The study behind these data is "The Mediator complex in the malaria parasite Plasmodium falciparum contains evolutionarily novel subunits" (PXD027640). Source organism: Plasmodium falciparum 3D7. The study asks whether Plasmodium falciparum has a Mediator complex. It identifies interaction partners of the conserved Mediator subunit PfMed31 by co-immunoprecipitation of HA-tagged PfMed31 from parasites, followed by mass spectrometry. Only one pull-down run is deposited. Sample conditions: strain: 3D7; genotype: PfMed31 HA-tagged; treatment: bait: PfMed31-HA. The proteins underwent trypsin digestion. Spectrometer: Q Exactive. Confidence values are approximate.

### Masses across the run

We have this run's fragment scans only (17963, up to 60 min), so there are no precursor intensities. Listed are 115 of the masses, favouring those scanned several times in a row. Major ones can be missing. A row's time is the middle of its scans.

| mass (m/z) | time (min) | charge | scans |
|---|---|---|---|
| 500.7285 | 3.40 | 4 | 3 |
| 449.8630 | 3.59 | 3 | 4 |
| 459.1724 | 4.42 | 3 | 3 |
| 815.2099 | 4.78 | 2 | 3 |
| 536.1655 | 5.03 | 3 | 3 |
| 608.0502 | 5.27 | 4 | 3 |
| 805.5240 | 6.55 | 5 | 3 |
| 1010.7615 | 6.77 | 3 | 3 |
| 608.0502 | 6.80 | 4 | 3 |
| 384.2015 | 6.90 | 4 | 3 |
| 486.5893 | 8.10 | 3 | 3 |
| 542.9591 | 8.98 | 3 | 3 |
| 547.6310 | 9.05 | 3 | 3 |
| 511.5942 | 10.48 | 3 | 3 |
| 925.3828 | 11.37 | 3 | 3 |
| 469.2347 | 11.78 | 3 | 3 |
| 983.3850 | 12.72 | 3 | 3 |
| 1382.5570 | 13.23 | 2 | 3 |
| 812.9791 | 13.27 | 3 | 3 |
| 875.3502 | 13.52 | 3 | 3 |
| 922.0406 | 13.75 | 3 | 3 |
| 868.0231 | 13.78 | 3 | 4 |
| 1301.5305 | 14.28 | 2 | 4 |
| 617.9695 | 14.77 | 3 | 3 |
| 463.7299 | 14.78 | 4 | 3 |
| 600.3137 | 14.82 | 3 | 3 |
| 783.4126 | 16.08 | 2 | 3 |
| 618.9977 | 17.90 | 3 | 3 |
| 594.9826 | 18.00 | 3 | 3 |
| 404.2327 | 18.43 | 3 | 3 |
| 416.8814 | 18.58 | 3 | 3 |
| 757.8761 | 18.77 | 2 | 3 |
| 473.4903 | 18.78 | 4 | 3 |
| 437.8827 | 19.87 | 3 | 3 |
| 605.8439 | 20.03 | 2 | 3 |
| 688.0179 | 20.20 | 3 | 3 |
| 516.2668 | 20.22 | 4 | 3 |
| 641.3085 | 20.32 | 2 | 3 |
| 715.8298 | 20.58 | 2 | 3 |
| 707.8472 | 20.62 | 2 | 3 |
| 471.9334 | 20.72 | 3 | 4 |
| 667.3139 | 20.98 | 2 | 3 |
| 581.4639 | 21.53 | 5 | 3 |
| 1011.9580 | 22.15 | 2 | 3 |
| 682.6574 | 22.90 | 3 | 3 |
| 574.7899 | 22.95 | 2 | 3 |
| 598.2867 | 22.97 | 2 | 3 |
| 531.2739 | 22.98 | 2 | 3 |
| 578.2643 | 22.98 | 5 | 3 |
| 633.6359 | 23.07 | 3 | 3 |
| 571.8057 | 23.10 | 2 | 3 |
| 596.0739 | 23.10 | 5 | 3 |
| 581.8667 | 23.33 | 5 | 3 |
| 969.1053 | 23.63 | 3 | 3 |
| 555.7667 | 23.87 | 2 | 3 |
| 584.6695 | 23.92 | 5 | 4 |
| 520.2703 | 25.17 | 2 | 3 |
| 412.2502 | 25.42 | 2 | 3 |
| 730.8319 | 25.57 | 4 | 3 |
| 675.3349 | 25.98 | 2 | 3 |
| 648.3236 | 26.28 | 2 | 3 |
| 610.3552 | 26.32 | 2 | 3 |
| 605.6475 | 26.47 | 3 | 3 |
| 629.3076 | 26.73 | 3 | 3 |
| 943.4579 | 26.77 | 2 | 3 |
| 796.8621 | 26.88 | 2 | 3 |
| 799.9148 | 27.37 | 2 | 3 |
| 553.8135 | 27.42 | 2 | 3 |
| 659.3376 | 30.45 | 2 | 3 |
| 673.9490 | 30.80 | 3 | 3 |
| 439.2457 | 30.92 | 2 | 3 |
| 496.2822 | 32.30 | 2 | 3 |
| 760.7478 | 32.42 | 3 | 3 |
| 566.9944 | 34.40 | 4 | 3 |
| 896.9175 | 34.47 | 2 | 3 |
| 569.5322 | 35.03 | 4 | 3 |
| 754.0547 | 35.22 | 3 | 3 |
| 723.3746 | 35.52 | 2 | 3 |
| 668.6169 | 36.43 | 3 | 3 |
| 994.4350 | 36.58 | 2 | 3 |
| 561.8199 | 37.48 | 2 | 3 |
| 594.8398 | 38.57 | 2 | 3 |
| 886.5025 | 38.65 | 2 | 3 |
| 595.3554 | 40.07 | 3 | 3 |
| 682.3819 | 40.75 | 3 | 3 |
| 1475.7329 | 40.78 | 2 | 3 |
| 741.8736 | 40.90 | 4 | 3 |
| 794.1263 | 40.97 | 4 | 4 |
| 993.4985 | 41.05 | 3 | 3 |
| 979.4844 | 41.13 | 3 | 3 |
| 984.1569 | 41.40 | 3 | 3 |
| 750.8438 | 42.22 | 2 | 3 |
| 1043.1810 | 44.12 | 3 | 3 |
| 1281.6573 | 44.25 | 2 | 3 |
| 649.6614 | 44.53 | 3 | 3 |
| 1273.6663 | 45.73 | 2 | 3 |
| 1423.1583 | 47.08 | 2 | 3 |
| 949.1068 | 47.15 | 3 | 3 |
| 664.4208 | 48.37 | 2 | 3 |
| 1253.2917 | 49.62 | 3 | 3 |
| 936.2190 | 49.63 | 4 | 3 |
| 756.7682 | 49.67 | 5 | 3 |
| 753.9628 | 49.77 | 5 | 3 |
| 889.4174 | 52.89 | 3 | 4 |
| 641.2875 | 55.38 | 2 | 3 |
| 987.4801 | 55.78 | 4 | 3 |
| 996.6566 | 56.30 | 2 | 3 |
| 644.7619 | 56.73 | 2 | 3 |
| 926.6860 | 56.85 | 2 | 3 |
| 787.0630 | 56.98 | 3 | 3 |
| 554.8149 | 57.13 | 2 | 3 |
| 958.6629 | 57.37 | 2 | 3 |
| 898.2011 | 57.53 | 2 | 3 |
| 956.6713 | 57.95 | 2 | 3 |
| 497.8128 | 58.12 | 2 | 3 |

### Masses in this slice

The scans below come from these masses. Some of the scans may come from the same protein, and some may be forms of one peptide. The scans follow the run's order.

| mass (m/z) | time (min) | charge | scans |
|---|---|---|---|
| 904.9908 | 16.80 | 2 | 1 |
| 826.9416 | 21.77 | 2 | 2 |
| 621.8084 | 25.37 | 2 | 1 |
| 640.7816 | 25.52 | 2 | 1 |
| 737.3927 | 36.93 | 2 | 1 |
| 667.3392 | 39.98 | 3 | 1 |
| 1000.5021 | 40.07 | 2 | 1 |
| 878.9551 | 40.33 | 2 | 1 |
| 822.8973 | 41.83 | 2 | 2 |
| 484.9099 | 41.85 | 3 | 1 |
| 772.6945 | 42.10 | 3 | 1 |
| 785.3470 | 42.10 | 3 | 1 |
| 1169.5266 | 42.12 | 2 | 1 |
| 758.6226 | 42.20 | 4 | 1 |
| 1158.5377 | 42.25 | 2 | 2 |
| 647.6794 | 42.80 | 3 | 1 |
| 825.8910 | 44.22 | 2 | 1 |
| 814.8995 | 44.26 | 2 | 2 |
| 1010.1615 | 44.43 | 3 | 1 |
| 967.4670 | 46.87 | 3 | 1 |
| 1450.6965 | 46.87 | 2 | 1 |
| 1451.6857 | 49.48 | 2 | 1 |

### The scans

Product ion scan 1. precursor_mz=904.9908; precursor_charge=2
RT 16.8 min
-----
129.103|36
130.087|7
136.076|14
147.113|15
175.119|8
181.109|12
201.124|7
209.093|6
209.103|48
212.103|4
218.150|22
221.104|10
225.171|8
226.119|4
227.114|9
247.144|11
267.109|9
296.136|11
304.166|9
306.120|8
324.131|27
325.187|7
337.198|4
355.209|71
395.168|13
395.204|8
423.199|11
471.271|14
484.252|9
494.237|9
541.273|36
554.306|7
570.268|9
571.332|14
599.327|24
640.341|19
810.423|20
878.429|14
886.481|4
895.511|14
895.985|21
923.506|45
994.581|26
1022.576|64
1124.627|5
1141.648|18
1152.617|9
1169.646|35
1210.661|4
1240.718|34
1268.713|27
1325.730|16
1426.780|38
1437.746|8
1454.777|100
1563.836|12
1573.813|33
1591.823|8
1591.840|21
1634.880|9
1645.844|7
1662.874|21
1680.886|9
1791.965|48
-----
Marked peaks: 147.11: y1 +K | 218.15: y2 +A | 355.21: y3 +H | 484.25: y4 +E | 541.27: y5 +G | 640.34: y6 +V | 886.48: y8 +VF | 1210.66: y11 +PNL | 471.27: b4 | 599.33: b5 +Q | 810.42: b7 +PN | 923.51: b8 +L | 1022.58: b9 +V | 1169.65: b10 +F | 1268.71: b11 +V | 1325.73: b12 +G | 1454.78: b13 +E | 1591.84: b14 +H | 1662.87: b15 +A | 129.10: y1-H2O | 130.09: y1-NH3 | 201.12: y2-NH3 | 337.20: y3-H2O | 1634.88: y15-H2O | 1152.62: b10-NH3 | 1437.75: b13-NH3 | 1573.81: b14-H2O | 1645.84: b15-NH3 | 571.33: a5 | 895.51: a8 | 994.58: a9 | 1141.65: a10 | 1240.72: a11 | 1426.78: a13 | 1563.84: a14 | 895.99: precursor-H2O++ | 181.11: internal HA-CO | 209.10: internal HA | 212.10: internal PN | 226.12: internal QP | 247.14: internal VF | 267.11: internal EH | 304.17: internal FVG | 306.12: internal GEH-H2O | 324.13: internal GEH | 325.19: internal PNL | 395.17: internal GEHA | 423.20: internal VGEH
Match: RLSNQPNLVFVGEHAK (99%)

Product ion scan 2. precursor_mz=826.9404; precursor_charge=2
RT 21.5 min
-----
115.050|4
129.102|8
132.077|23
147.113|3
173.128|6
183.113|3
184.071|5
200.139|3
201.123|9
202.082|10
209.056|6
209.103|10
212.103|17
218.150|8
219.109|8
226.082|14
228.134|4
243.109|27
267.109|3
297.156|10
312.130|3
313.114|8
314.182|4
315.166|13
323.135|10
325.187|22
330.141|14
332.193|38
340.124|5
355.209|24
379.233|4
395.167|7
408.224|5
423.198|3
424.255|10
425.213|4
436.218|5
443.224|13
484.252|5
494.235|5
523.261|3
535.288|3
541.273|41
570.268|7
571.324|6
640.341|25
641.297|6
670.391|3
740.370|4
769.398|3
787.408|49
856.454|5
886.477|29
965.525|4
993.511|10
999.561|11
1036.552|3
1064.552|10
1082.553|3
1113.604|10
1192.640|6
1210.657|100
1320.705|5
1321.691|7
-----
Compared with scan 1, this peptide measures about 156.10 Da lighter. The peaks in common include that scan's y1, y2, y3, y4, y5, y6, y8 and y11. Moved by the same mass: that scan's b4 to 315.17 (b3 here), b5 to 443.22 (b4 here).
Marked peaks: 147.11: y1 +K | 218.15: y2 +A | 355.21: y3 +H | 484.25: y4 +E | 541.27: y5 +G | 640.34: y6 +V | 787.41: y7 +F | 886.48: y8 +V | 999.56: y9 +L | 1113.60: y10 +N | 1210.66: y11 +P | 201.12: b2 +LS | 315.17: b3 +N | 443.22: b4 +Q | 129.10: y1-H2O | 200.14: y2-H2O | 769.40: y7-H2O | 1192.64: y11-H2O | 1320.71: y12-H2O | 1321.69: y12-NH3 | 183.11: b2-H2O | 297.16: b3-H2O | 425.21: b4-H2O | 173.13: a2 | 184.07: internal SN-H2O | 202.08: internal SN | 209.10: internal HA | 212.10: internal PN | 228.13: internal NL | 243.11: internal NQ | 267.11: internal EH | 312.13: internal SNQ-H2O | 325.19: internal PNL | 330.14: internal SNQ | 395.17: internal GEHA | 423.20: internal VGEH | 424.26: internal PNLV | 571.32: internal PNLVF | 670.39: internal PNLVFV
Match: LSNQPNLVFVGEHAK (99%)

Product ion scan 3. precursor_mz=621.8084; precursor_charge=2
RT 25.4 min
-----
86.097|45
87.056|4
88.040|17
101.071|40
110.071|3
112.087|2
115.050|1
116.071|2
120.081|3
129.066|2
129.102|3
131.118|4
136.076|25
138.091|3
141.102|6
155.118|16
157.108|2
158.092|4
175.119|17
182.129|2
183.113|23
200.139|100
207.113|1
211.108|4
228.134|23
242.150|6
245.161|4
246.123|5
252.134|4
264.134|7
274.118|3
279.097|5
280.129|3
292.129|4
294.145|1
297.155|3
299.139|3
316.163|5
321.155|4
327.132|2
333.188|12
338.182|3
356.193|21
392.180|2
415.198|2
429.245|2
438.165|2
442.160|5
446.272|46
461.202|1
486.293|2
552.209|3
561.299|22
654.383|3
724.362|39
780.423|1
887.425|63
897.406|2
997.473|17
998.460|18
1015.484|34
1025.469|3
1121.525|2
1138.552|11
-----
Marked peaks: 175.12: y1 +R | 333.19: y3 +SA | 446.27: y4 +L | 561.30: y5 +D | 724.36: y6 +Y | 887.43: y7 +Y | 1015.48: y8 +Q | 228.13: b2 +NL | 356.19: b3 +Q | 157.11: y1-H2O | 158.09: y1-NH3 | 316.16: y3-NH3 | 429.25: y4-NH3 | 998.46: y8-NH3 | 211.11: b2-NH3 | 338.18: b3-H2O | 87.06: a1 | 200.14: a2 | 242.15: internal LQ | 264.13: internal QY-CO | 279.10: internal YD | 292.13: internal QY | 299.14: internal YY-CO | 327.13: internal YY | 392.18: internal YDL | 442.16: internal YYD | 86.10: Imm-L/I | 88.04: Imm-D | 101.07: Imm-Q | 112.09: Imm-R-NH3 | 136.08: Imm-Y
Match: NLQYYDLSAR (99%)

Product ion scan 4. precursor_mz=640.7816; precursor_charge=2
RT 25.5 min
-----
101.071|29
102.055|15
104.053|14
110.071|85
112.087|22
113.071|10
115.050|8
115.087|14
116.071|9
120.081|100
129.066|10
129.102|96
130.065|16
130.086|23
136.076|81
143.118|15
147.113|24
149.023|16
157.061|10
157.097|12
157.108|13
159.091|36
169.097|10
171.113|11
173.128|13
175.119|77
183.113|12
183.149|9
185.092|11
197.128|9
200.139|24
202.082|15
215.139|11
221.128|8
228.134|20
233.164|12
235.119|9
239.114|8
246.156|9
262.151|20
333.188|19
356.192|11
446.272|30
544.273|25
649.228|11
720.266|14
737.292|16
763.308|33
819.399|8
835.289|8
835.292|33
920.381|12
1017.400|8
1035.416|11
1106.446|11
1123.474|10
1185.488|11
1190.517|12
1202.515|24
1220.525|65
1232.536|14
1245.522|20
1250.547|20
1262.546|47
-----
Against scan 3, this peptide measures about 37.95 Da heavier. The peaks in common include scan 3's b2, b3, y1, y3 and y4.
Marked peaks: 175.12: y1 +R | 246.16: y2 +A | 333.19: y3 +S | 446.27: y4 +L | 228.13: b2 +NL | 356.19: b3 +Q | 835.29: b6 +YYD[Cation:Ca] | 1035.42: b8 +LS | 1106.45: b9 +A | 157.11: y1-H2O | 1017.40: b8-H2O | 200.14: a2 | 101.07: Imm-Q | 112.09: Imm-R-NH3 | 136.08: Imm-Y
Match: NLQYYDLSAR plus a calcium ion in place of two protons (+37.947 Da), site not determined (90%)

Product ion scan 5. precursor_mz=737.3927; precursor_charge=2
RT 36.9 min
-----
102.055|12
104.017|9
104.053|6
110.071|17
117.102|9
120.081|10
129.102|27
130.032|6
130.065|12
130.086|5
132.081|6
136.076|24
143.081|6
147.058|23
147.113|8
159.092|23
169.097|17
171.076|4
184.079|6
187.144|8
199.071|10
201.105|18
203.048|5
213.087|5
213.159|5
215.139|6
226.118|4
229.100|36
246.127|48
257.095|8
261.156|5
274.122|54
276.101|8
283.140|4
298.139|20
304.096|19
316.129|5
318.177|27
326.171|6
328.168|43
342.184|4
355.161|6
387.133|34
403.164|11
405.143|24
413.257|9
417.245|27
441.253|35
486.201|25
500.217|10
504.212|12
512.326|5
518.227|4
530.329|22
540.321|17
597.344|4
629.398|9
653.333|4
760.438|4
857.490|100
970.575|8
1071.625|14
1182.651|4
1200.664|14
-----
Marked peaks: 147.11: y1 +K | 261.16: y2 +N | 318.18: y3 +G | 417.25: y4 +V | 530.33: y5 +L | 629.40: y6 +V | 760.44: y7 +M | 857.49: y8 +P | 970.58: y9 +I | 1071.63: y10 +T | 1200.66: y11 +E | 274.12: b2 +VC[Propionamide] | 403.16: b3 +E | 504.21: b4 +T | 129.10: y1-H2O | 130.09: y1-NH3 | 1182.65: y11-H2O | 486.20: b4-H2O | 246.13: a2 | 187.14: internal TI-CO | 201.11: internal PM-CO | 213.16: internal VL | 215.14: internal TI | 229.10: internal PM | 276.10: internal C[Propionamide]E-CO | 304.10: internal C[Propionamide]E | 328.17: internal PMV | 342.18: internal IPM | 387.13: internal C[Propionamide]ET-H2O | 405.14: internal C[Propionamide]ET | 441.25: internal IPMV | 518.23: internal C[Propionamide]ETI | 540.32: internal PMVLV | 597.34: internal PMVLVG | 102.06: Imm-E | 104.05: Imm-M
Match: VC[Propionamide]ETIPMVLVGNK (75%) / another sequence or form (25%)

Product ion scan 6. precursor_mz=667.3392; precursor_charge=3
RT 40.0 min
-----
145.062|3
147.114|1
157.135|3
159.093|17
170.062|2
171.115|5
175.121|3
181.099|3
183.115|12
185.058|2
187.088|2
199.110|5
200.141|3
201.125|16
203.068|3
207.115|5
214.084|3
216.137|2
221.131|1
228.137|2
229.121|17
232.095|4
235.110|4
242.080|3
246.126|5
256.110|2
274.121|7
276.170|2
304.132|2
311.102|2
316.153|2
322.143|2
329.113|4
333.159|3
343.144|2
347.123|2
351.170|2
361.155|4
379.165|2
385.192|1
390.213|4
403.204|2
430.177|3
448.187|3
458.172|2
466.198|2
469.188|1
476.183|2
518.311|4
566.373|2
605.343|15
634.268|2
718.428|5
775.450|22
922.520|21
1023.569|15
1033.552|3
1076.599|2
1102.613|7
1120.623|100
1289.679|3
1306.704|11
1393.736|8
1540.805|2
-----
Marked peaks: 175.12: y1 +R | 276.17: y2 +T | 390.21: y3 +N | 518.31: y4 +K | 605.34: y5 +S | 718.43: y6 +I | 775.45: y7 +G | 922.52: y8 +F | 1023.57: y9 +T | 1120.62: y10 +P | 1306.70: y11 +W | 1393.74: y12 +S | 1540.81: y13 +F | 229.12: b2 +LD | 316.15: b3 +S | 1102.61: y10-H2O | 1289.68: y11-NH3 | 201.13: a2 | 145.06: internal SG | 171.12: internal GI | 181.10: internal PT-H2O | 185.06: internal DS-H2O | 199.11: internal PT | 203.07: internal DS | 207.12: internal SF-CO | 214.08: internal SGS-H2O | 216.14: internal SK | 232.10: internal SGS | 235.11: internal SF | 246.13: internal SW-CO | 256.11: internal SW-H2O | 274.12: internal SW | 304.13: internal SFS-H2O | 322.14: internal SFS | 347.12: internal DSGS | 379.17: internal SGSF | 385.19: internal WPT | 403.20: internal PTFG | 159.09: Imm-W
Match: LDSGSFSWPTFGISKNTR (90%)

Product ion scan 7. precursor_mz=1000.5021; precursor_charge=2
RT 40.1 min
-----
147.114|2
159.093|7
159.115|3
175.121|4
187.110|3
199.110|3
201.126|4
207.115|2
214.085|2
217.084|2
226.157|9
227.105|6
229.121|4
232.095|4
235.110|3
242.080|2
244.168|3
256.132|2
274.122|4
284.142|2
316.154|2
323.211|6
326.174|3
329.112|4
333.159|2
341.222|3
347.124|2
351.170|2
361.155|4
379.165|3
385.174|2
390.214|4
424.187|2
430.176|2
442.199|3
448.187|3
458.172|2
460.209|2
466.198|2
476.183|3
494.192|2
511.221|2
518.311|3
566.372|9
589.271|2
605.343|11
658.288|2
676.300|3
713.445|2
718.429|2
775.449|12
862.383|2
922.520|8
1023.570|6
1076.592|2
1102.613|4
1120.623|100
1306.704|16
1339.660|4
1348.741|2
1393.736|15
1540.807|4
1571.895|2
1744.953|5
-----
Same neutral mass as scan 6, in a different charge state and at about the same time. The peaks in common include scan 6's y6, y7, y8, y9, y10, y11, y12 and y13.
Marked peaks: 175.12: y1 +R | 390.21: y3 +NT | 518.31: y4 +K | 605.34: y5 +S | 718.43: y6 +I | 775.45: y7 +G | 922.52: y8 +F | 1023.57: y9 +T | 1120.62: y10 +P | 1306.70: y11 +W | 1393.74: y12 +S | 1540.81: y13 +F | 229.12: b2 +LD | 316.15: b3 +S | 460.21: b5 +GS | 1102.61: y10-H2O | 442.20: b5-H2O | 589.27: b6-H2O | 676.30: b7-H2O | 862.38: b8-H2O | 201.13: a2 | 199.11: internal PT | 207.12: internal SF-CO | 214.09: internal SGS-H2O | 232.10: internal SGS | 235.11: internal SF | 274.12: internal SW | 284.14: internal WP | 347.12: internal DSGS | 379.17: internal SGSF | 159.09: Imm-W
Match: LDSGSFSWPTFGISKNTR (90%)

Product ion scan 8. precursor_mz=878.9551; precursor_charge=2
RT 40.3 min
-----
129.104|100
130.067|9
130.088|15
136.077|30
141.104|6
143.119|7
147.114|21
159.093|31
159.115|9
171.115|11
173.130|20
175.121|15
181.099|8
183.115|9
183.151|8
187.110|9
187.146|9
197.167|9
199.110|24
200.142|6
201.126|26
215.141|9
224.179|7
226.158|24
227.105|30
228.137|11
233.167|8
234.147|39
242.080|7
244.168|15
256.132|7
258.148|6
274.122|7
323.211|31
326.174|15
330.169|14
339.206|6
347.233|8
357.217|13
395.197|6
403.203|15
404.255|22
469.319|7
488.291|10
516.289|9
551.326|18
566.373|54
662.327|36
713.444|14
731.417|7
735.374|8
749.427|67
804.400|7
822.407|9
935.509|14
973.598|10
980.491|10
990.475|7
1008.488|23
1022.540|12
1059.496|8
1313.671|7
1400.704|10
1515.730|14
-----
Marked peaks: 147.11: y1 +K | 234.15: y2 +S | 347.23: y3 +I | 404.26: y4 +G | 551.33: y5 +F | 749.43: y7 +PT | 935.51: y8 +W | 1022.54: y9 +S | 1313.67: y12 +GSF | 1400.70: y13 +S | 1515.73: y14 +D | 357.22: b3 +KLD | 735.37: b7 | 822.41: b8 +S | 1008.49: b9 +W | 129.10: y1-H2O | 130.09: y1-NH3 | 731.42: y7-H2O | 224.18: b2-H2O | 339.21: b3-H2O | 804.40: b8-H2O | 990.48: b9-H2O | 980.49: a9 | 258.15: internal GIS | 403.20: internal PTFG | 516.29: internal PTFGI | 159.09: Imm-W
Match: KLDSGSFSWPTFGISK (90%)

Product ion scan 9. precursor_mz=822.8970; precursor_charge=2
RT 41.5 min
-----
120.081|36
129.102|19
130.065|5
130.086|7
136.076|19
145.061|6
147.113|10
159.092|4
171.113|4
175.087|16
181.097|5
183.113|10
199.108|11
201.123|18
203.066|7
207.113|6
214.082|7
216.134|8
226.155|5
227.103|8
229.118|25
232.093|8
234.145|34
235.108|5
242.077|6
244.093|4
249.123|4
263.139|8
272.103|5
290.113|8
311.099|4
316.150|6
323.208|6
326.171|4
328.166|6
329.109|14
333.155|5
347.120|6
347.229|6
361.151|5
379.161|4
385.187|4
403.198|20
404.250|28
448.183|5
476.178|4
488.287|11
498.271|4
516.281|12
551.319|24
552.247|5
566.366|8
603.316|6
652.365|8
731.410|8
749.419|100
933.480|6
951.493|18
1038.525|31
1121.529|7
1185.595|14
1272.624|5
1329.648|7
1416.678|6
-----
Relative to scan 8, the neutral mass is about 112.12 Da lighter. The peaks in common include scan 8's y1, y2, y3, y4, y5 and y7.
Marked peaks: 147.11: y1 +K | 234.15: y2 +S | 347.23: y3 +I | 404.25: y4 +G | 551.32: y5 +F | 652.37: y6 +T | 749.42: y7 +P | 951.49: y8 +W[Oxidation] | 1038.53: y9 +S | 1185.60: y10 +F | 1272.62: y11 +S | 1329.65: y12 +G | 1416.68: y13 +S | 229.12: b2 +LD | 316.15: b3 +S | 129.10: y1-H2O | 130.09: y1-NH3 | 216.13: y2-H2O | 731.41: y7-H2O | 933.48: y8-H2O | 201.12: a2 | 145.06: internal SG | 171.11: internal GI | 181.10: internal PT-H2O | 199.11: internal PT | 203.07: internal DS | 207.11: internal SF-CO | 214.08: internal SGS-H2O | 232.09: internal SGS | 235.11: internal SF | 249.12: internal TF | 272.10: internal SW[Oxidation]-H2O | 290.11: internal SW[Oxidation] | 347.12: internal DSGS | 379.16: internal SGSF | 403.20: internal PTFG | 516.28: internal PTFGI | 603.32: internal PTFGIS | 120.08: Imm-F | 159.09: Imm-W
Match: LDSGSFSW[Oxidation]PTFGISK (90%)

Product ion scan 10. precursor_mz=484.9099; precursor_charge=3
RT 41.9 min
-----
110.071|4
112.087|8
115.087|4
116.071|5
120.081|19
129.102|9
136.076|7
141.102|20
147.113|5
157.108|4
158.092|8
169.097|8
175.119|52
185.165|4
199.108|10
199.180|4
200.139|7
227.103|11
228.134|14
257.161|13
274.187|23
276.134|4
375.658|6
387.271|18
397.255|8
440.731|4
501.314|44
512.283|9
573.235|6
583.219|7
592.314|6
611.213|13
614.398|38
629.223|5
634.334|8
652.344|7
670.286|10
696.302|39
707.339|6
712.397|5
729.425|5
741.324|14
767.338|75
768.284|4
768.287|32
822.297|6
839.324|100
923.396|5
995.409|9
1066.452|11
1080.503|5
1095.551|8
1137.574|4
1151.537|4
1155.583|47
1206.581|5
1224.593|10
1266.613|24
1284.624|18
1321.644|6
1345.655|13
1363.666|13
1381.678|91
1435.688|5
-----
Marked peaks: 175.12: y1 +R | 274.19: y2 +V | 387.27: y3 +I | 501.31: y4 +N | 614.40: y5 +L | 440.73: y7++ +ID[Cation:Ca] | 1155.58: y9 +FQ | 1284.62: y10 +E | 1381.68: y11 +P | 169.10: b2 +AP | 839.32: b7 | 1066.45: b9 +LN | 157.11: y1-H2O | 158.09: y1-NH3 | 257.16: y2-NH3 | 1137.57: y9-H2O | 1266.61: y10-H2O | 1363.67: y11-H2O | 822.30: b7-NH3 | 141.10: a2 | 199.11: internal PE-CO | 200.14: internal LN-CO | 227.10: internal PE | 228.13: internal LN | 276.13: internal FQ | 768.29: internal PEFQID[Cation:Ca] | 112.09: Imm-R-NH3 | 120.08: Imm-F
Match: APEFQIDLNIVR with a calcium ion in place of two protons (+37.947 Da) (unlocalised) (90%)

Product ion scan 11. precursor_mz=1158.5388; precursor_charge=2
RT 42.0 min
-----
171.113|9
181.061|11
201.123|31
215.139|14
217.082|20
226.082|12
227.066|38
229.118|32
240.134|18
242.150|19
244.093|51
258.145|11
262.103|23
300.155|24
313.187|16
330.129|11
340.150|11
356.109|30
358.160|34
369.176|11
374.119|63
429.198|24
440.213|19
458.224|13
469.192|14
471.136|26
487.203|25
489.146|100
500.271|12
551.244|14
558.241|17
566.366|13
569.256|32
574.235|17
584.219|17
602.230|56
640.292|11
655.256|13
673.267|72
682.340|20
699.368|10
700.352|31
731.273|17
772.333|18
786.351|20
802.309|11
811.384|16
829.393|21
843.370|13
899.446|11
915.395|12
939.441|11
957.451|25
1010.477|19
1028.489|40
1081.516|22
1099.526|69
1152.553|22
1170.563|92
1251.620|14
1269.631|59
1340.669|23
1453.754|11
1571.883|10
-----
Marked peaks: 262.10: y2 +EN | 330.13: b3 +EAE | 458.22: b4 +K | 700.35: b6 +EL | 829.39: b7 +E | 957.45: b8 +Q | 1028.49: b9 +A | 1099.53: b10 +A | 1170.56: b11 +A | 1269.63: b12 +V | 1340.67: b13 +A | 1453.75: b14 +I | 244.09: y2-H2O | 358.16: y3-NH3 | 602.23: y5-NH3 | 731.27: y6-NH3 | 440.21: b4-H2O | 569.26: b5-H2O | 682.34: b6-H2O | 811.38: b7-H2O | 939.44: b8-H2O | 1010.48: b9-H2O | 1081.52: b10-H2O | 1152.55: b11-H2O | 1251.62: b12-H2O | 171.11: internal AV | 201.12: internal ID-CO | 229.12: internal ID | 240.13: internal EK-H2O | 242.15: internal AAV | 258.15: internal EK | 300.16: internal AID | 313.19: internal AAAV | 356.11: internal DEE-H2O | 374.12: internal DEE | 429.20: internal AIDE | 487.20: internal IDEE | 489.15: internal DEED | 500.27: internal EKEL
Match: EAEKELEQAAAVAIDEEDIEN (99%)

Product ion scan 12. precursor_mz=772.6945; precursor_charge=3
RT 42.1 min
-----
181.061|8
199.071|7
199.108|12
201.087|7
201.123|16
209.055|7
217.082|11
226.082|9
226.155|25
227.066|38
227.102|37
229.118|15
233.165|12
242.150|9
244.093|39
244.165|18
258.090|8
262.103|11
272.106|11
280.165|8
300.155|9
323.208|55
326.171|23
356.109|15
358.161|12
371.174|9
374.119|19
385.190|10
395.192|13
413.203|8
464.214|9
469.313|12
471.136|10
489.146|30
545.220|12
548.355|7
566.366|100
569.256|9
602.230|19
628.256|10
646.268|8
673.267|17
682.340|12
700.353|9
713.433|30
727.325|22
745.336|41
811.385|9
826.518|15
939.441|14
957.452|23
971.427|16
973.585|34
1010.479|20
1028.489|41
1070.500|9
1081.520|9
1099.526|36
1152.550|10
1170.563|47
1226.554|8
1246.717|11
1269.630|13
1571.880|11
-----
Same neutral mass as scan 11, at another charge and at about the same time. Shared peaks include that scan's b6, b8, b9, b10, b11, b12 and y2.
Marked peaks: 262.10: y2 +EN | 201.09: b2 +EA | 700.35: b6 | 957.45: b8 +EQ | 1028.49: b9 +A | 1099.53: b10 +A | 1170.56: b11 +A | 1269.63: b12 +V | 244.09: y2-H2O | 358.16: y3-NH3 | 602.23: y5-NH3 | 569.26: b5-H2O | 682.34: b6-H2O | 811.39: b7-H2O | 939.44: b8-H2O | 1010.48: b9-H2O | 1081.52: b10-H2O | 1152.55: b11-H2O | 242.15: internal AAV | 300.16: internal AID | 356.11: internal DEE-H2O | 374.12: internal DEE | 489.15: internal DEED
Match: EAEKELEQAAAVAIDEEDIEN (90%)

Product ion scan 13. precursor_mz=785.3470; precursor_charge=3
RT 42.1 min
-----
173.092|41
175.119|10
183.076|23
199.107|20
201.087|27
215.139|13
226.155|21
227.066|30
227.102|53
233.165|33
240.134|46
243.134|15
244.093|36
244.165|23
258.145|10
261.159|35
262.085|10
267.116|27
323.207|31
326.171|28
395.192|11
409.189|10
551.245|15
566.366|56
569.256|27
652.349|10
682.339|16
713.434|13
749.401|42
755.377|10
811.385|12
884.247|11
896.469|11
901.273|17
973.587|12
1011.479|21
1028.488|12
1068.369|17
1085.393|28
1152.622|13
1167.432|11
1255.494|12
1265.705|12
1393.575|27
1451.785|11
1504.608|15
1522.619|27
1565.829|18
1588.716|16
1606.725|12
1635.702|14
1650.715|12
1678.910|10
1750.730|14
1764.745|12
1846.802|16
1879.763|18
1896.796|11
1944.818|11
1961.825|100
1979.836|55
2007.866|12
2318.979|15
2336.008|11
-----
Marked peaks: 901.27: y7 | 1085.39: y9 +AI | 1255.49: y11 +AV | 1896.80: y17 | 201.09: b2 +EA | 1028.49: b9 | 1606.73: b15 | 1979.84: b18 +EED | 244.09: y2-H2O | 884.25: y7-NH3 | 1068.37: y9-NH3 | 1167.43: y10-NH3 | 1750.73: y16-NH3 | 1879.76: y17-NH3 | 2007.87: y18-NH3 | 183.08: b2-H2O | 569.26: b5-H2O | 682.34: b6-H2O | 811.39: b7-H2O | 1588.72: b15-H2O | 1846.80: b17-H2O | 1961.83: b18-H2O | 173.09: a2 | 215.14: internal EL-CO | 240.13: internal EK-H2O | 243.13: internal EL | 258.15: internal EK
Match: EAEKELEQAAAVAIDEEDIEN + a potassium ion in place of a proton (+37.956 Da) (site open) (40%) / another sequence or form (60%)

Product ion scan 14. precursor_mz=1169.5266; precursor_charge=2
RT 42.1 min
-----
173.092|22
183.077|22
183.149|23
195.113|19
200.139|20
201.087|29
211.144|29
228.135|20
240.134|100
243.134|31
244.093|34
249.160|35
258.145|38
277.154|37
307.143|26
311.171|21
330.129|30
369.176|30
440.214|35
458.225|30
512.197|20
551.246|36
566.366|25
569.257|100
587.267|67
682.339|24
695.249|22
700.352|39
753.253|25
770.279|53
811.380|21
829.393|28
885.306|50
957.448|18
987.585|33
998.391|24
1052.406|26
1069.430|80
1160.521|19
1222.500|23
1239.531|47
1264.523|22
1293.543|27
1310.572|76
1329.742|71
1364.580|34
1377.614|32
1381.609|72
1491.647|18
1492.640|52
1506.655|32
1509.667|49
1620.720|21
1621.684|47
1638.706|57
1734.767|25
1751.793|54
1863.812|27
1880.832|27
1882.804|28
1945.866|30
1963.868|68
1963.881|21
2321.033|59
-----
Compared with scan 11, this peptide measures about 21.98 Da heavier. Shared peaks include that scan's b3, b4, b6, b7 and b8.
Marked peaks: 512.20: y4 | 770.28: y6 +EE | 885.31: y7 +D | 998.39: y8 +I | 1069.43: y9 +A | 1239.53: y11 +AV | 1310.57: y12 +A | 1381.61: y13 +A | 1509.67: y14 +Q | 1638.71: y15 +E | 1751.79: y16 +L | 1880.83: y17 +E | 201.09: b2 +EA | 330.13: b3 +E | 458.23: b4 +K | 587.27: b5 +E | 700.35: b6 +L | 829.39: b7 +E | 957.45: b8 +Q | 1963.87: b18 | 244.09: y2-H2O | 753.25: y6-NH3 | 1052.41: y9-NH3 | 1222.50: y11-NH3 | 1293.54: y12-NH3 | 1364.58: y13-NH3 | 1491.65: y14-H2O | 1492.64: y14-NH3 | 1621.68: y15-NH3 | 1734.77: y16-NH3 | 1863.81: y17-NH3 | 183.08: b2-H2O | 440.21: b4-H2O | 569.26: b5-H2O | 682.34: b6-H2O | 811.38: b7-H2O | 1945.87: b18-H2O | 173.09: a2 | 1160.52: precursor-H2O++ | 240.13: internal EK-H2O | 243.13: internal EL | 258.15: internal EK
Match: EAEKELEQAAAVAIDEEDIEN + a sodium ion in place of a proton (+21.982 Da) (site open) (90%)

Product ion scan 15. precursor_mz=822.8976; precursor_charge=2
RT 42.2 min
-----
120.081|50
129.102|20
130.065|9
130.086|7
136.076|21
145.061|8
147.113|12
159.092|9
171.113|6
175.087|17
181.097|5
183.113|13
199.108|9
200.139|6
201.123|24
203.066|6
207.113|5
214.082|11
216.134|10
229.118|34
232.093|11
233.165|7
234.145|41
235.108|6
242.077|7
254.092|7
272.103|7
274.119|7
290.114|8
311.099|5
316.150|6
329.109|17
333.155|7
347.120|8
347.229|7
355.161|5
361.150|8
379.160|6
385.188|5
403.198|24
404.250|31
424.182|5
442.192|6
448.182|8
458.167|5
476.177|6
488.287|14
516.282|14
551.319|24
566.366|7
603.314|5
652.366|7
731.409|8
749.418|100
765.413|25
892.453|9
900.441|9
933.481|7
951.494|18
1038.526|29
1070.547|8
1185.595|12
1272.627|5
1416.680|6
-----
The same precursor as scan 9. The peaks in common include scan 9's y5, y6, y7, y8, y9, y10, y11 and y13.
Marked peaks: 147.11: y1 +K | 234.15: y2 +S | 347.23: y3 +I | 404.25: y4 +G | 551.32: y5 +F | 652.37: y6 +T | 749.42: y7 +P | 951.49: y8 +W[Oxidation] | 1038.53: y9 +S | 1185.60: y10 +F | 1272.63: y11 +S | 1416.68: y13 +SG | 229.12: b2 +LD | 316.15: b3 +S | 129.10: y1-H2O | 130.09: y1-NH3 | 216.13: y2-H2O | 731.41: y7-H2O | 933.48: y8-H2O | 355.16: b4-H2O | 442.19: b5-H2O | 201.12: a2 | 145.06: internal SG | 171.11: internal GI | 181.10: internal PT-H2O | 199.11: internal PT | 203.07: internal DS | 207.11: internal SF-CO | 214.08: internal SGS-H2O | 232.09: internal SGS | 235.11: internal SF | 272.10: internal SW[Oxidation]-H2O | 290.11: internal SW[Oxidation] | 347.12: internal DSGS | 379.16: internal SGSF | 403.20: internal PTFG | 516.28: internal PTFGI | 603.31: internal PTFGIS | 120.08: Imm-F | 159.09: Imm-W
Match: LDSGSFSW[Oxidation]PTFGISK (75%) / another sequence or form (25%)

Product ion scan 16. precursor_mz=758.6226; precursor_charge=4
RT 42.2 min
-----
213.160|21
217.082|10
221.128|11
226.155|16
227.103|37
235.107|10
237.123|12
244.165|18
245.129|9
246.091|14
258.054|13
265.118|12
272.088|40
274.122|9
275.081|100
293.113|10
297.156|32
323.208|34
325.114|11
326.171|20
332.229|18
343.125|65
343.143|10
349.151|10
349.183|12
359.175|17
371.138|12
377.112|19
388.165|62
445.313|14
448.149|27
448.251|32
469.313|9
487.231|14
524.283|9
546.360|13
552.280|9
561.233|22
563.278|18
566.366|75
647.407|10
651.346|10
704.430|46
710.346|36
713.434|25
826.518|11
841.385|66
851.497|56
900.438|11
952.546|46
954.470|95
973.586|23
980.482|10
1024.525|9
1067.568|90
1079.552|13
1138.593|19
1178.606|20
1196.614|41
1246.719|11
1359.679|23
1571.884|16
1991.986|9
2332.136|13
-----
Marked peaks: 332.23: y3 +GKK | 445.31: y4 +L | 546.36: y5 +T | 647.41: y6 +T | 704.43: y7 +G | 851.50: y8 +F | 952.55: y9 +T | 1067.57: y10 +N[Deamidated] | 1196.61: y11 +E | 1359.68: y12 +Y | 1991.99: y17 | 710.35: y18+++ +H | 275.08: b2 +NC[Carbamidomethyl] | 388.17: b3 +I | 487.23: b4 +V | 1178.61: y11-H2O | 258.05: b2-NH3 | 371.14: b3-NH3
Match: NC[Carbamidomethyl]IVVIDSHPFTTWYEN[Deamidated]TFGTTLGKK selected as M+2 (90%)

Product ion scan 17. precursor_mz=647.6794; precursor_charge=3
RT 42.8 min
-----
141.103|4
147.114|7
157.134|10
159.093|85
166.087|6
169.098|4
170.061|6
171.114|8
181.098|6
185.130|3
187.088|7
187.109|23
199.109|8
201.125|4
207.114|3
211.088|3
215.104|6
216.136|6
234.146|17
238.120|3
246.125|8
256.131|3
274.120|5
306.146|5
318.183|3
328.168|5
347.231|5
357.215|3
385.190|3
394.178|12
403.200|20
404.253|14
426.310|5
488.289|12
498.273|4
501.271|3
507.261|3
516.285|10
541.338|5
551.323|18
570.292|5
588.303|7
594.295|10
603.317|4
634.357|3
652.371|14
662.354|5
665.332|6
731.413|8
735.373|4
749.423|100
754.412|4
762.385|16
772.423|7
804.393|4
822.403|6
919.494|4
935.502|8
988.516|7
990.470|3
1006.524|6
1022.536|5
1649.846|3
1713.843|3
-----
Relative to scan 8, the neutral mass is about 184.12 Da heavier. Recurring here: that scan's y1, y2, y3, y4, y5, y7, y8 and y9. Shifted by that mass: that scan's b3 to 541.34 (b5 here), b7 to 919.49 (b9 here), b8 to 1006.52 (b10 here).
Marked peaks: 147.11: y1 +K | 234.15: y2 +S | 347.23: y3 +I | 404.25: y4 +G | 551.32: y5 +F | 652.37: y6 +T | 749.42: y7 +P | 935.50: y8 +W | 1022.54: y9 +S | 185.13: b2 +AI | 426.31: b4 +KL | 541.34: b5 +D | 772.42: b8 +SGS | 919.49: b9 +F | 1006.52: b10 +S | 216.14: y2-H2O | 634.36: y6-H2O | 731.41: y7-H2O | 754.41: b8-H2O | 988.52: b10-H2O | 157.13: a2 | 171.11: internal GI | 181.10: internal PT-H2O | 199.11: internal PT | 201.13: internal IS | 246.13: internal SW-CO | 274.12: internal SW | 306.15: internal TFG | 318.18: internal FGI | 357.22: internal KLD | 385.19: internal WPT | 403.20: internal PTFG | 516.29: internal PTFGI | 603.32: internal PTFGIS | 159.09: Imm-W
Match: AIKLDSGSFSWPTFGISK (90%)

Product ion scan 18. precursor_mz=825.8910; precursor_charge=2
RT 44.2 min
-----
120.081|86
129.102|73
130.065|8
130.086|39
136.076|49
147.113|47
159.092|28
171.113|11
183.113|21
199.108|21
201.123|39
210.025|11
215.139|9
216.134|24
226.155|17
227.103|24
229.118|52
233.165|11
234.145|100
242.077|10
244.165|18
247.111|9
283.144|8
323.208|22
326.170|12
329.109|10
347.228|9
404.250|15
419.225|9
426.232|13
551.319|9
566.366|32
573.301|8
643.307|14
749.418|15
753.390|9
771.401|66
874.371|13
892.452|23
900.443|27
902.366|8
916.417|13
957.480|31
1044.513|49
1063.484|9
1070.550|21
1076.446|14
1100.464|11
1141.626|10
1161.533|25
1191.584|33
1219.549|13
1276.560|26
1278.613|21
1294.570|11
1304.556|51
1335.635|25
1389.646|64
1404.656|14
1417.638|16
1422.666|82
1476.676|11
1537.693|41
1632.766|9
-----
Marked peaks: nothing assigned
Match: no reliable match

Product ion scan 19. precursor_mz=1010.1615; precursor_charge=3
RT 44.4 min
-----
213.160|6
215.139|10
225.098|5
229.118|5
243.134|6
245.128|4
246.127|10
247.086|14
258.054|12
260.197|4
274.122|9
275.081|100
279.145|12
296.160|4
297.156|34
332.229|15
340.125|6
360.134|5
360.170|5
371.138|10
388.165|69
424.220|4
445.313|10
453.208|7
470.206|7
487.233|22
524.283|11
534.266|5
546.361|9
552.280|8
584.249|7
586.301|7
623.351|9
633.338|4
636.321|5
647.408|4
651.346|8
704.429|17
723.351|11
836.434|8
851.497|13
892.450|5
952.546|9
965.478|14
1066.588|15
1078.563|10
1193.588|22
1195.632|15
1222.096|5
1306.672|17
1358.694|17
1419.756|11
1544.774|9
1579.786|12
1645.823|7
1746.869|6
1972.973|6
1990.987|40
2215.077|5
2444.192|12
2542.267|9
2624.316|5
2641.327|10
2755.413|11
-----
Marked peaks: 332.23: y3 +GKK | 445.31: y4 +L | 546.36: y5 +T | 647.41: y6 +T | 704.43: y7 +G | 851.50: y8 +F | 952.55: y9 +T | 1066.59: y10 +N | 1195.63: y11 +E | 1358.69: y12 +Y | 1544.77: y13 +W | 1645.82: y14 +T | 1746.87: y15 +T | 1990.99: y17 +PF | 2215.08: y19 +SH | 1222.10: y21++ +ID | 2542.27: y22 +V | 2641.33: y23 +V | 275.08: b2 +NC[Carbamidomethyl] | 388.17: b3 +I | 487.23: b4 +V | 586.30: b5 +V | 1972.97: y17-H2O | 2624.32: y23-NH3 | 258.05: b2-NH3 | 371.14: b3-NH3 | 470.21: b4-NH3 | 247.09: a2 | 360.17: a3 | 213.16: internal IV | 215.14: internal TL | 225.10: internal SH | 229.12: internal ID | 245.13: internal PF | 246.13: internal C[Carbamidomethyl]I-CO | 274.12: internal C[Carbamidomethyl]I | 340.13: internal DSH | 453.21: internal IDSH
Match: NC[Carbamidomethyl]IVVIDSHPFTTWYENTFGTTLGKK (90%)

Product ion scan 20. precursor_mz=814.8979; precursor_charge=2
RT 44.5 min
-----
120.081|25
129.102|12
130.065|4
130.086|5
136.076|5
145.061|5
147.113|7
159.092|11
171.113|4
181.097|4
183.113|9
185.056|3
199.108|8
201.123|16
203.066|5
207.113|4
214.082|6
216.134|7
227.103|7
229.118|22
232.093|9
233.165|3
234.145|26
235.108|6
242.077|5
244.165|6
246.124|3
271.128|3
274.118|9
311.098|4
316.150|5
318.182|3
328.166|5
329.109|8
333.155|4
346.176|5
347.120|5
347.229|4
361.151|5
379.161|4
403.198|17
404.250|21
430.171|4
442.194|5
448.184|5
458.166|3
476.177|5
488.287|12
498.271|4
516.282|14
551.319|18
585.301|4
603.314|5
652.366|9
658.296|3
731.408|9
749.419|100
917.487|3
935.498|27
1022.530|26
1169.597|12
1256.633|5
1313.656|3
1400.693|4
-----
Against scan 9, the neutral mass is about 16.00 Da lighter. Recurring here: that scan's b3, y1, y2, y3, y4, y5, y6 and y7. Moved by the same mass: that scan's y8 to 935.50, y9 to 1022.53, y10 to 1169.60, y11 to 1256.63, y12 to 1313.66.
Marked peaks: 147.11: y1 +K | 234.15: y2 +S | 347.23: y3 +I | 404.25: y4 +G | 551.32: y5 +F | 652.37: y6 +T | 749.42: y7 +P | 935.50: y8 +W | 1022.53: y9 +S | 1169.60: y10 +F | 585.30: y10++ | 1256.63: y11 +S | 1313.66: y12 +G | 1400.69: y13 +S | 229.12: b2 +LD | 316.15: b3 +S | 129.10: y1-H2O | 130.09: y1-NH3 | 216.13: y2-H2O | 731.41: y7-H2O | 917.49: y8-H2O | 442.19: b5-H2O | 201.12: a2 | 145.06: internal SG | 171.11: internal GI | 181.10: internal PT-H2O | 185.06: internal DS-H2O | 199.11: internal PT | 203.07: internal DS | 207.11: internal SF-CO | 214.08: internal SGS-H2O | 232.09: internal SGS | 235.11: internal SF | 246.12: internal SW-CO | 274.12: internal SW | 318.18: internal FGI | 328.17: internal PTF-H2O | 346.18: internal PTF | 347.12: internal DSGS | 379.16: internal SGSF | 403.20: internal PTFG | 516.28: internal PTFGI | 603.31: internal PTFGIS | 120.08: Imm-F | 159.09: Imm-W
Match: LDSGSFSWPTFGISK (99%)

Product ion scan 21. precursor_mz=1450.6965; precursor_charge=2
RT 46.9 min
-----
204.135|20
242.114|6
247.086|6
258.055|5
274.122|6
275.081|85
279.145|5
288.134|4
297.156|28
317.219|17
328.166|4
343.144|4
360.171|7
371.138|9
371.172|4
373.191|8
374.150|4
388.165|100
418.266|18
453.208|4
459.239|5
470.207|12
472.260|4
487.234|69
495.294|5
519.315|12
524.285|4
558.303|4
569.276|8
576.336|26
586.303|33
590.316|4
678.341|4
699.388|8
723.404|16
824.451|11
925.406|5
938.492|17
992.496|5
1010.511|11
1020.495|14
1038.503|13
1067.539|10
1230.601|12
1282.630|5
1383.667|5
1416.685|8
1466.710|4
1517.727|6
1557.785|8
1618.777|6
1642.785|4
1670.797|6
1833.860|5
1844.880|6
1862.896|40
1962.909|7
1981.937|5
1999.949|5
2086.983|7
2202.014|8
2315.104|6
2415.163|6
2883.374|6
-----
Relative to scan 19, the neutral mass is about 128.08 Da lighter. Recurring here: that scan's b2, b3, b4 and b5. Moved by the same mass: scan 19's y5 to 418.27 (y4 here), y6 to 519.32 (y5 here), y7 to 576.34 (y6 here), y8 to 723.40 (y7 here), y9 to 824.45 (y8 here).
Marked peaks: 204.14: y2 +GK | 317.22: y3 +L | 418.27: y4 +T | 519.32: y5 +T | 576.34: y6 +G | 723.40: y7 +F | 824.45: y8 +T | 938.49: y9 +N | 1067.54: y10 +E | 1230.60: y11 +Y | 1416.69: y12 +W | 1517.73: y13 +T | 1618.78: y14 +T | 1862.90: y16 +PF | 1999.95: y17 +H | 2086.98: y18 +S | 2202.01: y19 +D | 2315.10: y20 +I | 275.08: b2 +NC[Carbamidomethyl] | 388.17: b3 +I | 487.23: b4 +V | 586.30: b5 +V | 699.39: b6 +I | 1038.50: b9 +DSH | 1282.63: b11 +PF | 1383.67: b12 +T | 1670.80: b14 +TW | 1833.86: b15 +Y | 1962.91: b16 +E | 1844.88: y16-H2O | 1981.94: y17-H2O | 258.06: b2-NH3 | 371.14: b3-NH3 | 470.21: b4-NH3 | 569.28: b5-NH3 | 1020.50: b9-H2O | 1466.71: b13-H2O | 247.09: a2 | 360.17: a3 | 459.24: a4 | 558.30: a5 | 1010.51: a9 | 274.12: internal C[Carbamidomethyl]I | 288.13: internal TW | 373.19: internal C[Carbamidomethyl]IV | 453.21: internal IDSH | 472.26: internal C[Carbamidomethyl]IVV
Match: NC[Carbamidomethyl]IVVIDSHPFTTWYENTFGTTLGK (99%)

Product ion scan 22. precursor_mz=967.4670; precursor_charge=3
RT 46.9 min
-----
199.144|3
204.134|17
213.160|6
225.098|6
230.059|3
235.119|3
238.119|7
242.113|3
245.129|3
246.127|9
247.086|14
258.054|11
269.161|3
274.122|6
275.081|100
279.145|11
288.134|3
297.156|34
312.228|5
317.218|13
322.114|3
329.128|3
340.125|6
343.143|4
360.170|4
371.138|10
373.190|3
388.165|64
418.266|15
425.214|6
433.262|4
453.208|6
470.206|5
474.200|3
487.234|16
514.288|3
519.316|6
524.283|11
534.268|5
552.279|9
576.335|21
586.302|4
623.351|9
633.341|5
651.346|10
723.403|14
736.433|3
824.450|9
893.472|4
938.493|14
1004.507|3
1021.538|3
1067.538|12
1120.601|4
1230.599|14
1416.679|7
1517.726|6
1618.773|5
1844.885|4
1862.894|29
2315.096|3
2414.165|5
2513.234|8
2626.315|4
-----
Same neutral mass as scan 21, in a different charge state and at about the same time. Recurring here: that scan's y9, y10, y11, y12, y13, y14, y16 and y20.
Marked peaks: 204.13: y2 +GK | 317.22: y3 +L | 418.27: y4 +T | 519.32: y5 +T | 576.34: y6 +G | 723.40: y7 +F | 824.45: y8 +T | 938.49: y9 +N | 1067.54: y10 +E | 534.27: y10++ | 1230.60: y11 +Y | 1416.68: y12 +W | 1517.73: y13 +T | 1618.77: y14 +T | 1862.89: y16 +PF | 2315.10: y20 | 2414.17: y21 +V | 2513.23: y22 +V | 2626.32: y23 +I | 275.08: b2 +NC[Carbamidomethyl] | 388.17: b3 +I | 487.23: b4 +V | 586.30: b5 +V | 1844.89: y16-H2O | 258.05: b2-NH3 | 371.14: b3-NH3 | 470.21: b4-NH3 | 247.09: a2 | 360.17: a3 | 199.14: internal VV | 213.16: internal IV | 225.10: internal SH | 235.12: internal HP | 245.13: internal PF | 246.13: internal C[Carbamidomethyl]I-CO | 274.12: internal C[Carbamidomethyl]I | 288.13: internal TW | 312.23: internal IVV | 322.11: internal DSH-H2O | 340.13: internal DSH | 373.19: internal C[Carbamidomethyl]IV | 453.21: internal IDSH
Match: NC[Carbamidomethyl]IVVIDSHPFTTWYENTFGTTLGK (99%)

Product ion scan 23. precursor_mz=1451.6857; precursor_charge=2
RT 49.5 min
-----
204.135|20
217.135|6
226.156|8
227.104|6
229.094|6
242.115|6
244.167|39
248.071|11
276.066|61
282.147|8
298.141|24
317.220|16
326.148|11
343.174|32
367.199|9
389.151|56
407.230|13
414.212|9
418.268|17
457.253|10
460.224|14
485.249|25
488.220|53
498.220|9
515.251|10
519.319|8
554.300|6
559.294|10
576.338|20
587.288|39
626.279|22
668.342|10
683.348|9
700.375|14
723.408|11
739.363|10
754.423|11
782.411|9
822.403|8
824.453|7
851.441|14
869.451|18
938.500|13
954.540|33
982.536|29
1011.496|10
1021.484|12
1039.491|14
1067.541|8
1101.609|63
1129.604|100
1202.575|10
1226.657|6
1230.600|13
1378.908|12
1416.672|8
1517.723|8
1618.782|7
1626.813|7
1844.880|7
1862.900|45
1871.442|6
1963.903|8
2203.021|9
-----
Marked peaks: 204.14: y2 +GK | 317.22: y3 +L | 418.27: y4 +T | 519.32: y5 +T | 576.34: y6 +G | 723.41: y7 +F | 824.45: y8 +T | 938.50: y9 +N | 1067.54: y10 +E | 1230.60: y11 +Y | 1517.72: y13 +TW | 1618.78: y14 +T | 1862.90: y16 +PF | 276.07: b2 +N[Deamidated]C[Carbamidomethyl] | 389.15: b3 +I | 488.22: b4 +V | 587.29: b5 +V | 700.38: b6 +I | 1039.49: b9 +DSH | 1963.90: b16 | 1844.88: y16-H2O | 683.35: b6-NH3 | 1021.48: b9-H2O | 248.07: a2 | 460.22: a4 | 559.29: a5 | 1011.50: a9
Match: N[Deamidated]C[Carbamidomethyl]IVVIDSHPFTTWYENTFGTTLGK selected as M+1 (90%)

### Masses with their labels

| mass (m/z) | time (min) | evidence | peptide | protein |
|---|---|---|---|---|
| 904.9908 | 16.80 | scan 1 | RLSNQPNLVFVGEHAK | GTP-binding nuclear protein Ran (P38545) |
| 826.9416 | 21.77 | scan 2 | LSNQPNLVFVGEHAK | GTP-binding nuclear protein Ran (P38545) |
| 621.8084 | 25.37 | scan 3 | NLQYYDLSAR | GTP-binding nuclear protein Ran (P38545) |
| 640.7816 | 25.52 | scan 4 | NLQYYDLSAR plus a calcium ion in place of two protons (+37.947 Da), site not determined | GTP-binding nuclear protein Ran (P38545) |
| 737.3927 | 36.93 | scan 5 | VC[Propionamide]ETIPMVLVGNK (uncertain) | GTP-binding nuclear protein Ran (P38545), if the peptide is right |
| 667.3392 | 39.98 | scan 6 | LDSGSFSWPTFGISKNTR | 40S ribosomal protein S8 (Q8IM10) |
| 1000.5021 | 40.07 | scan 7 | LDSGSFSWPTFGISKNTR | 40S ribosomal protein S8 (Q8IM10) |
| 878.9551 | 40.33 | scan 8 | KLDSGSFSWPTFGISK | 40S ribosomal protein S8 (Q8IM10) |
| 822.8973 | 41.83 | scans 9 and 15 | LDSGSFSW[Oxidation]PTFGISK | 40S ribosomal protein S8 (Q8IM10) |
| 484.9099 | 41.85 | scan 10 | APEFQIDLNIVR + a calcium ion in place of two protons (+37.947 Da) (site open) | GTP-binding nuclear protein Ran (P38545) |
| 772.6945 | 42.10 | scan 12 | EAEKELEQAAAVAIDEEDIEN | GTP-binding nuclear protein Ran (P38545) |
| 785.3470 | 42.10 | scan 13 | EAEKELEQAAAVAIDEEDIEN and a potassium ion in place of a proton (+37.956 Da), position not fixed by the fragments (only a guess) | GTP-binding nuclear protein Ran (P38545), if the peptide is right |
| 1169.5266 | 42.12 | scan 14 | EAEKELEQAAAVAIDEEDIEN and a sodium ion in place of a proton (+21.982 Da), position not fixed by the fragments | GTP-binding nuclear protein Ran (P38545) |
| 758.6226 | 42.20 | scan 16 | NC[Carbamidomethyl]IVVIDSHPFTTWYEN[Deamidated]TFGTTLGKK selected as M+2 | 40S ribosomal protein S8 (Q8IM10) |
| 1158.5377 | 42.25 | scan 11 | EAEKELEQAAAVAIDEEDIEN | GTP-binding nuclear protein Ran (P38545) |
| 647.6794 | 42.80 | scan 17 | AIKLDSGSFSWPTFGISK | 40S ribosomal protein S8 (Q8IM10) |
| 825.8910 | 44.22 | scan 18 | unknown | - |
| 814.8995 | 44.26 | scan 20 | LDSGSFSWPTFGISK | 40S ribosomal protein S8 (Q8IM10) |
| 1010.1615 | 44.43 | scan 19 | NC[Carbamidomethyl]IVVIDSHPFTTWYENTFGTTLGKK | 40S ribosomal protein S8 (Q8IM10) |
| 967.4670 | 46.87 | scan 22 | NC[Carbamidomethyl]IVVIDSHPFTTWYENTFGTTLGK | 40S ribosomal protein S8 (Q8IM10) |
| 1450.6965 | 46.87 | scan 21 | NC[Carbamidomethyl]IVVIDSHPFTTWYENTFGTTLGK | 40S ribosomal protein S8 (Q8IM10) |
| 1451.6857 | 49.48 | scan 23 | N[Deamidated]C[Carbamidomethyl]IVVIDSHPFTTWYENTFGTTLGK selected as M+1 | 40S ribosomal protein S8 (Q8IM10) |

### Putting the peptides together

- Scans 1, 2, 3, 4, 10, 11, 12 and 14: 5 peptides of GTP-binding nuclear protein Ran (P38545). These scans cover residues 142-151 and 166-214 of its 214 residues. Scans 5 and 13 may belong here too.
- Scans 6, 7, 8, 9, 16, 17, 19, 20, 21, 22 and 23: 6 peptides of 40S ribosomal protein S8 (PF3D7_1408600, Q8IM10). These scans cover residues 57-77 and 99-124 of its 218 residues. Scan 15 may belong here too.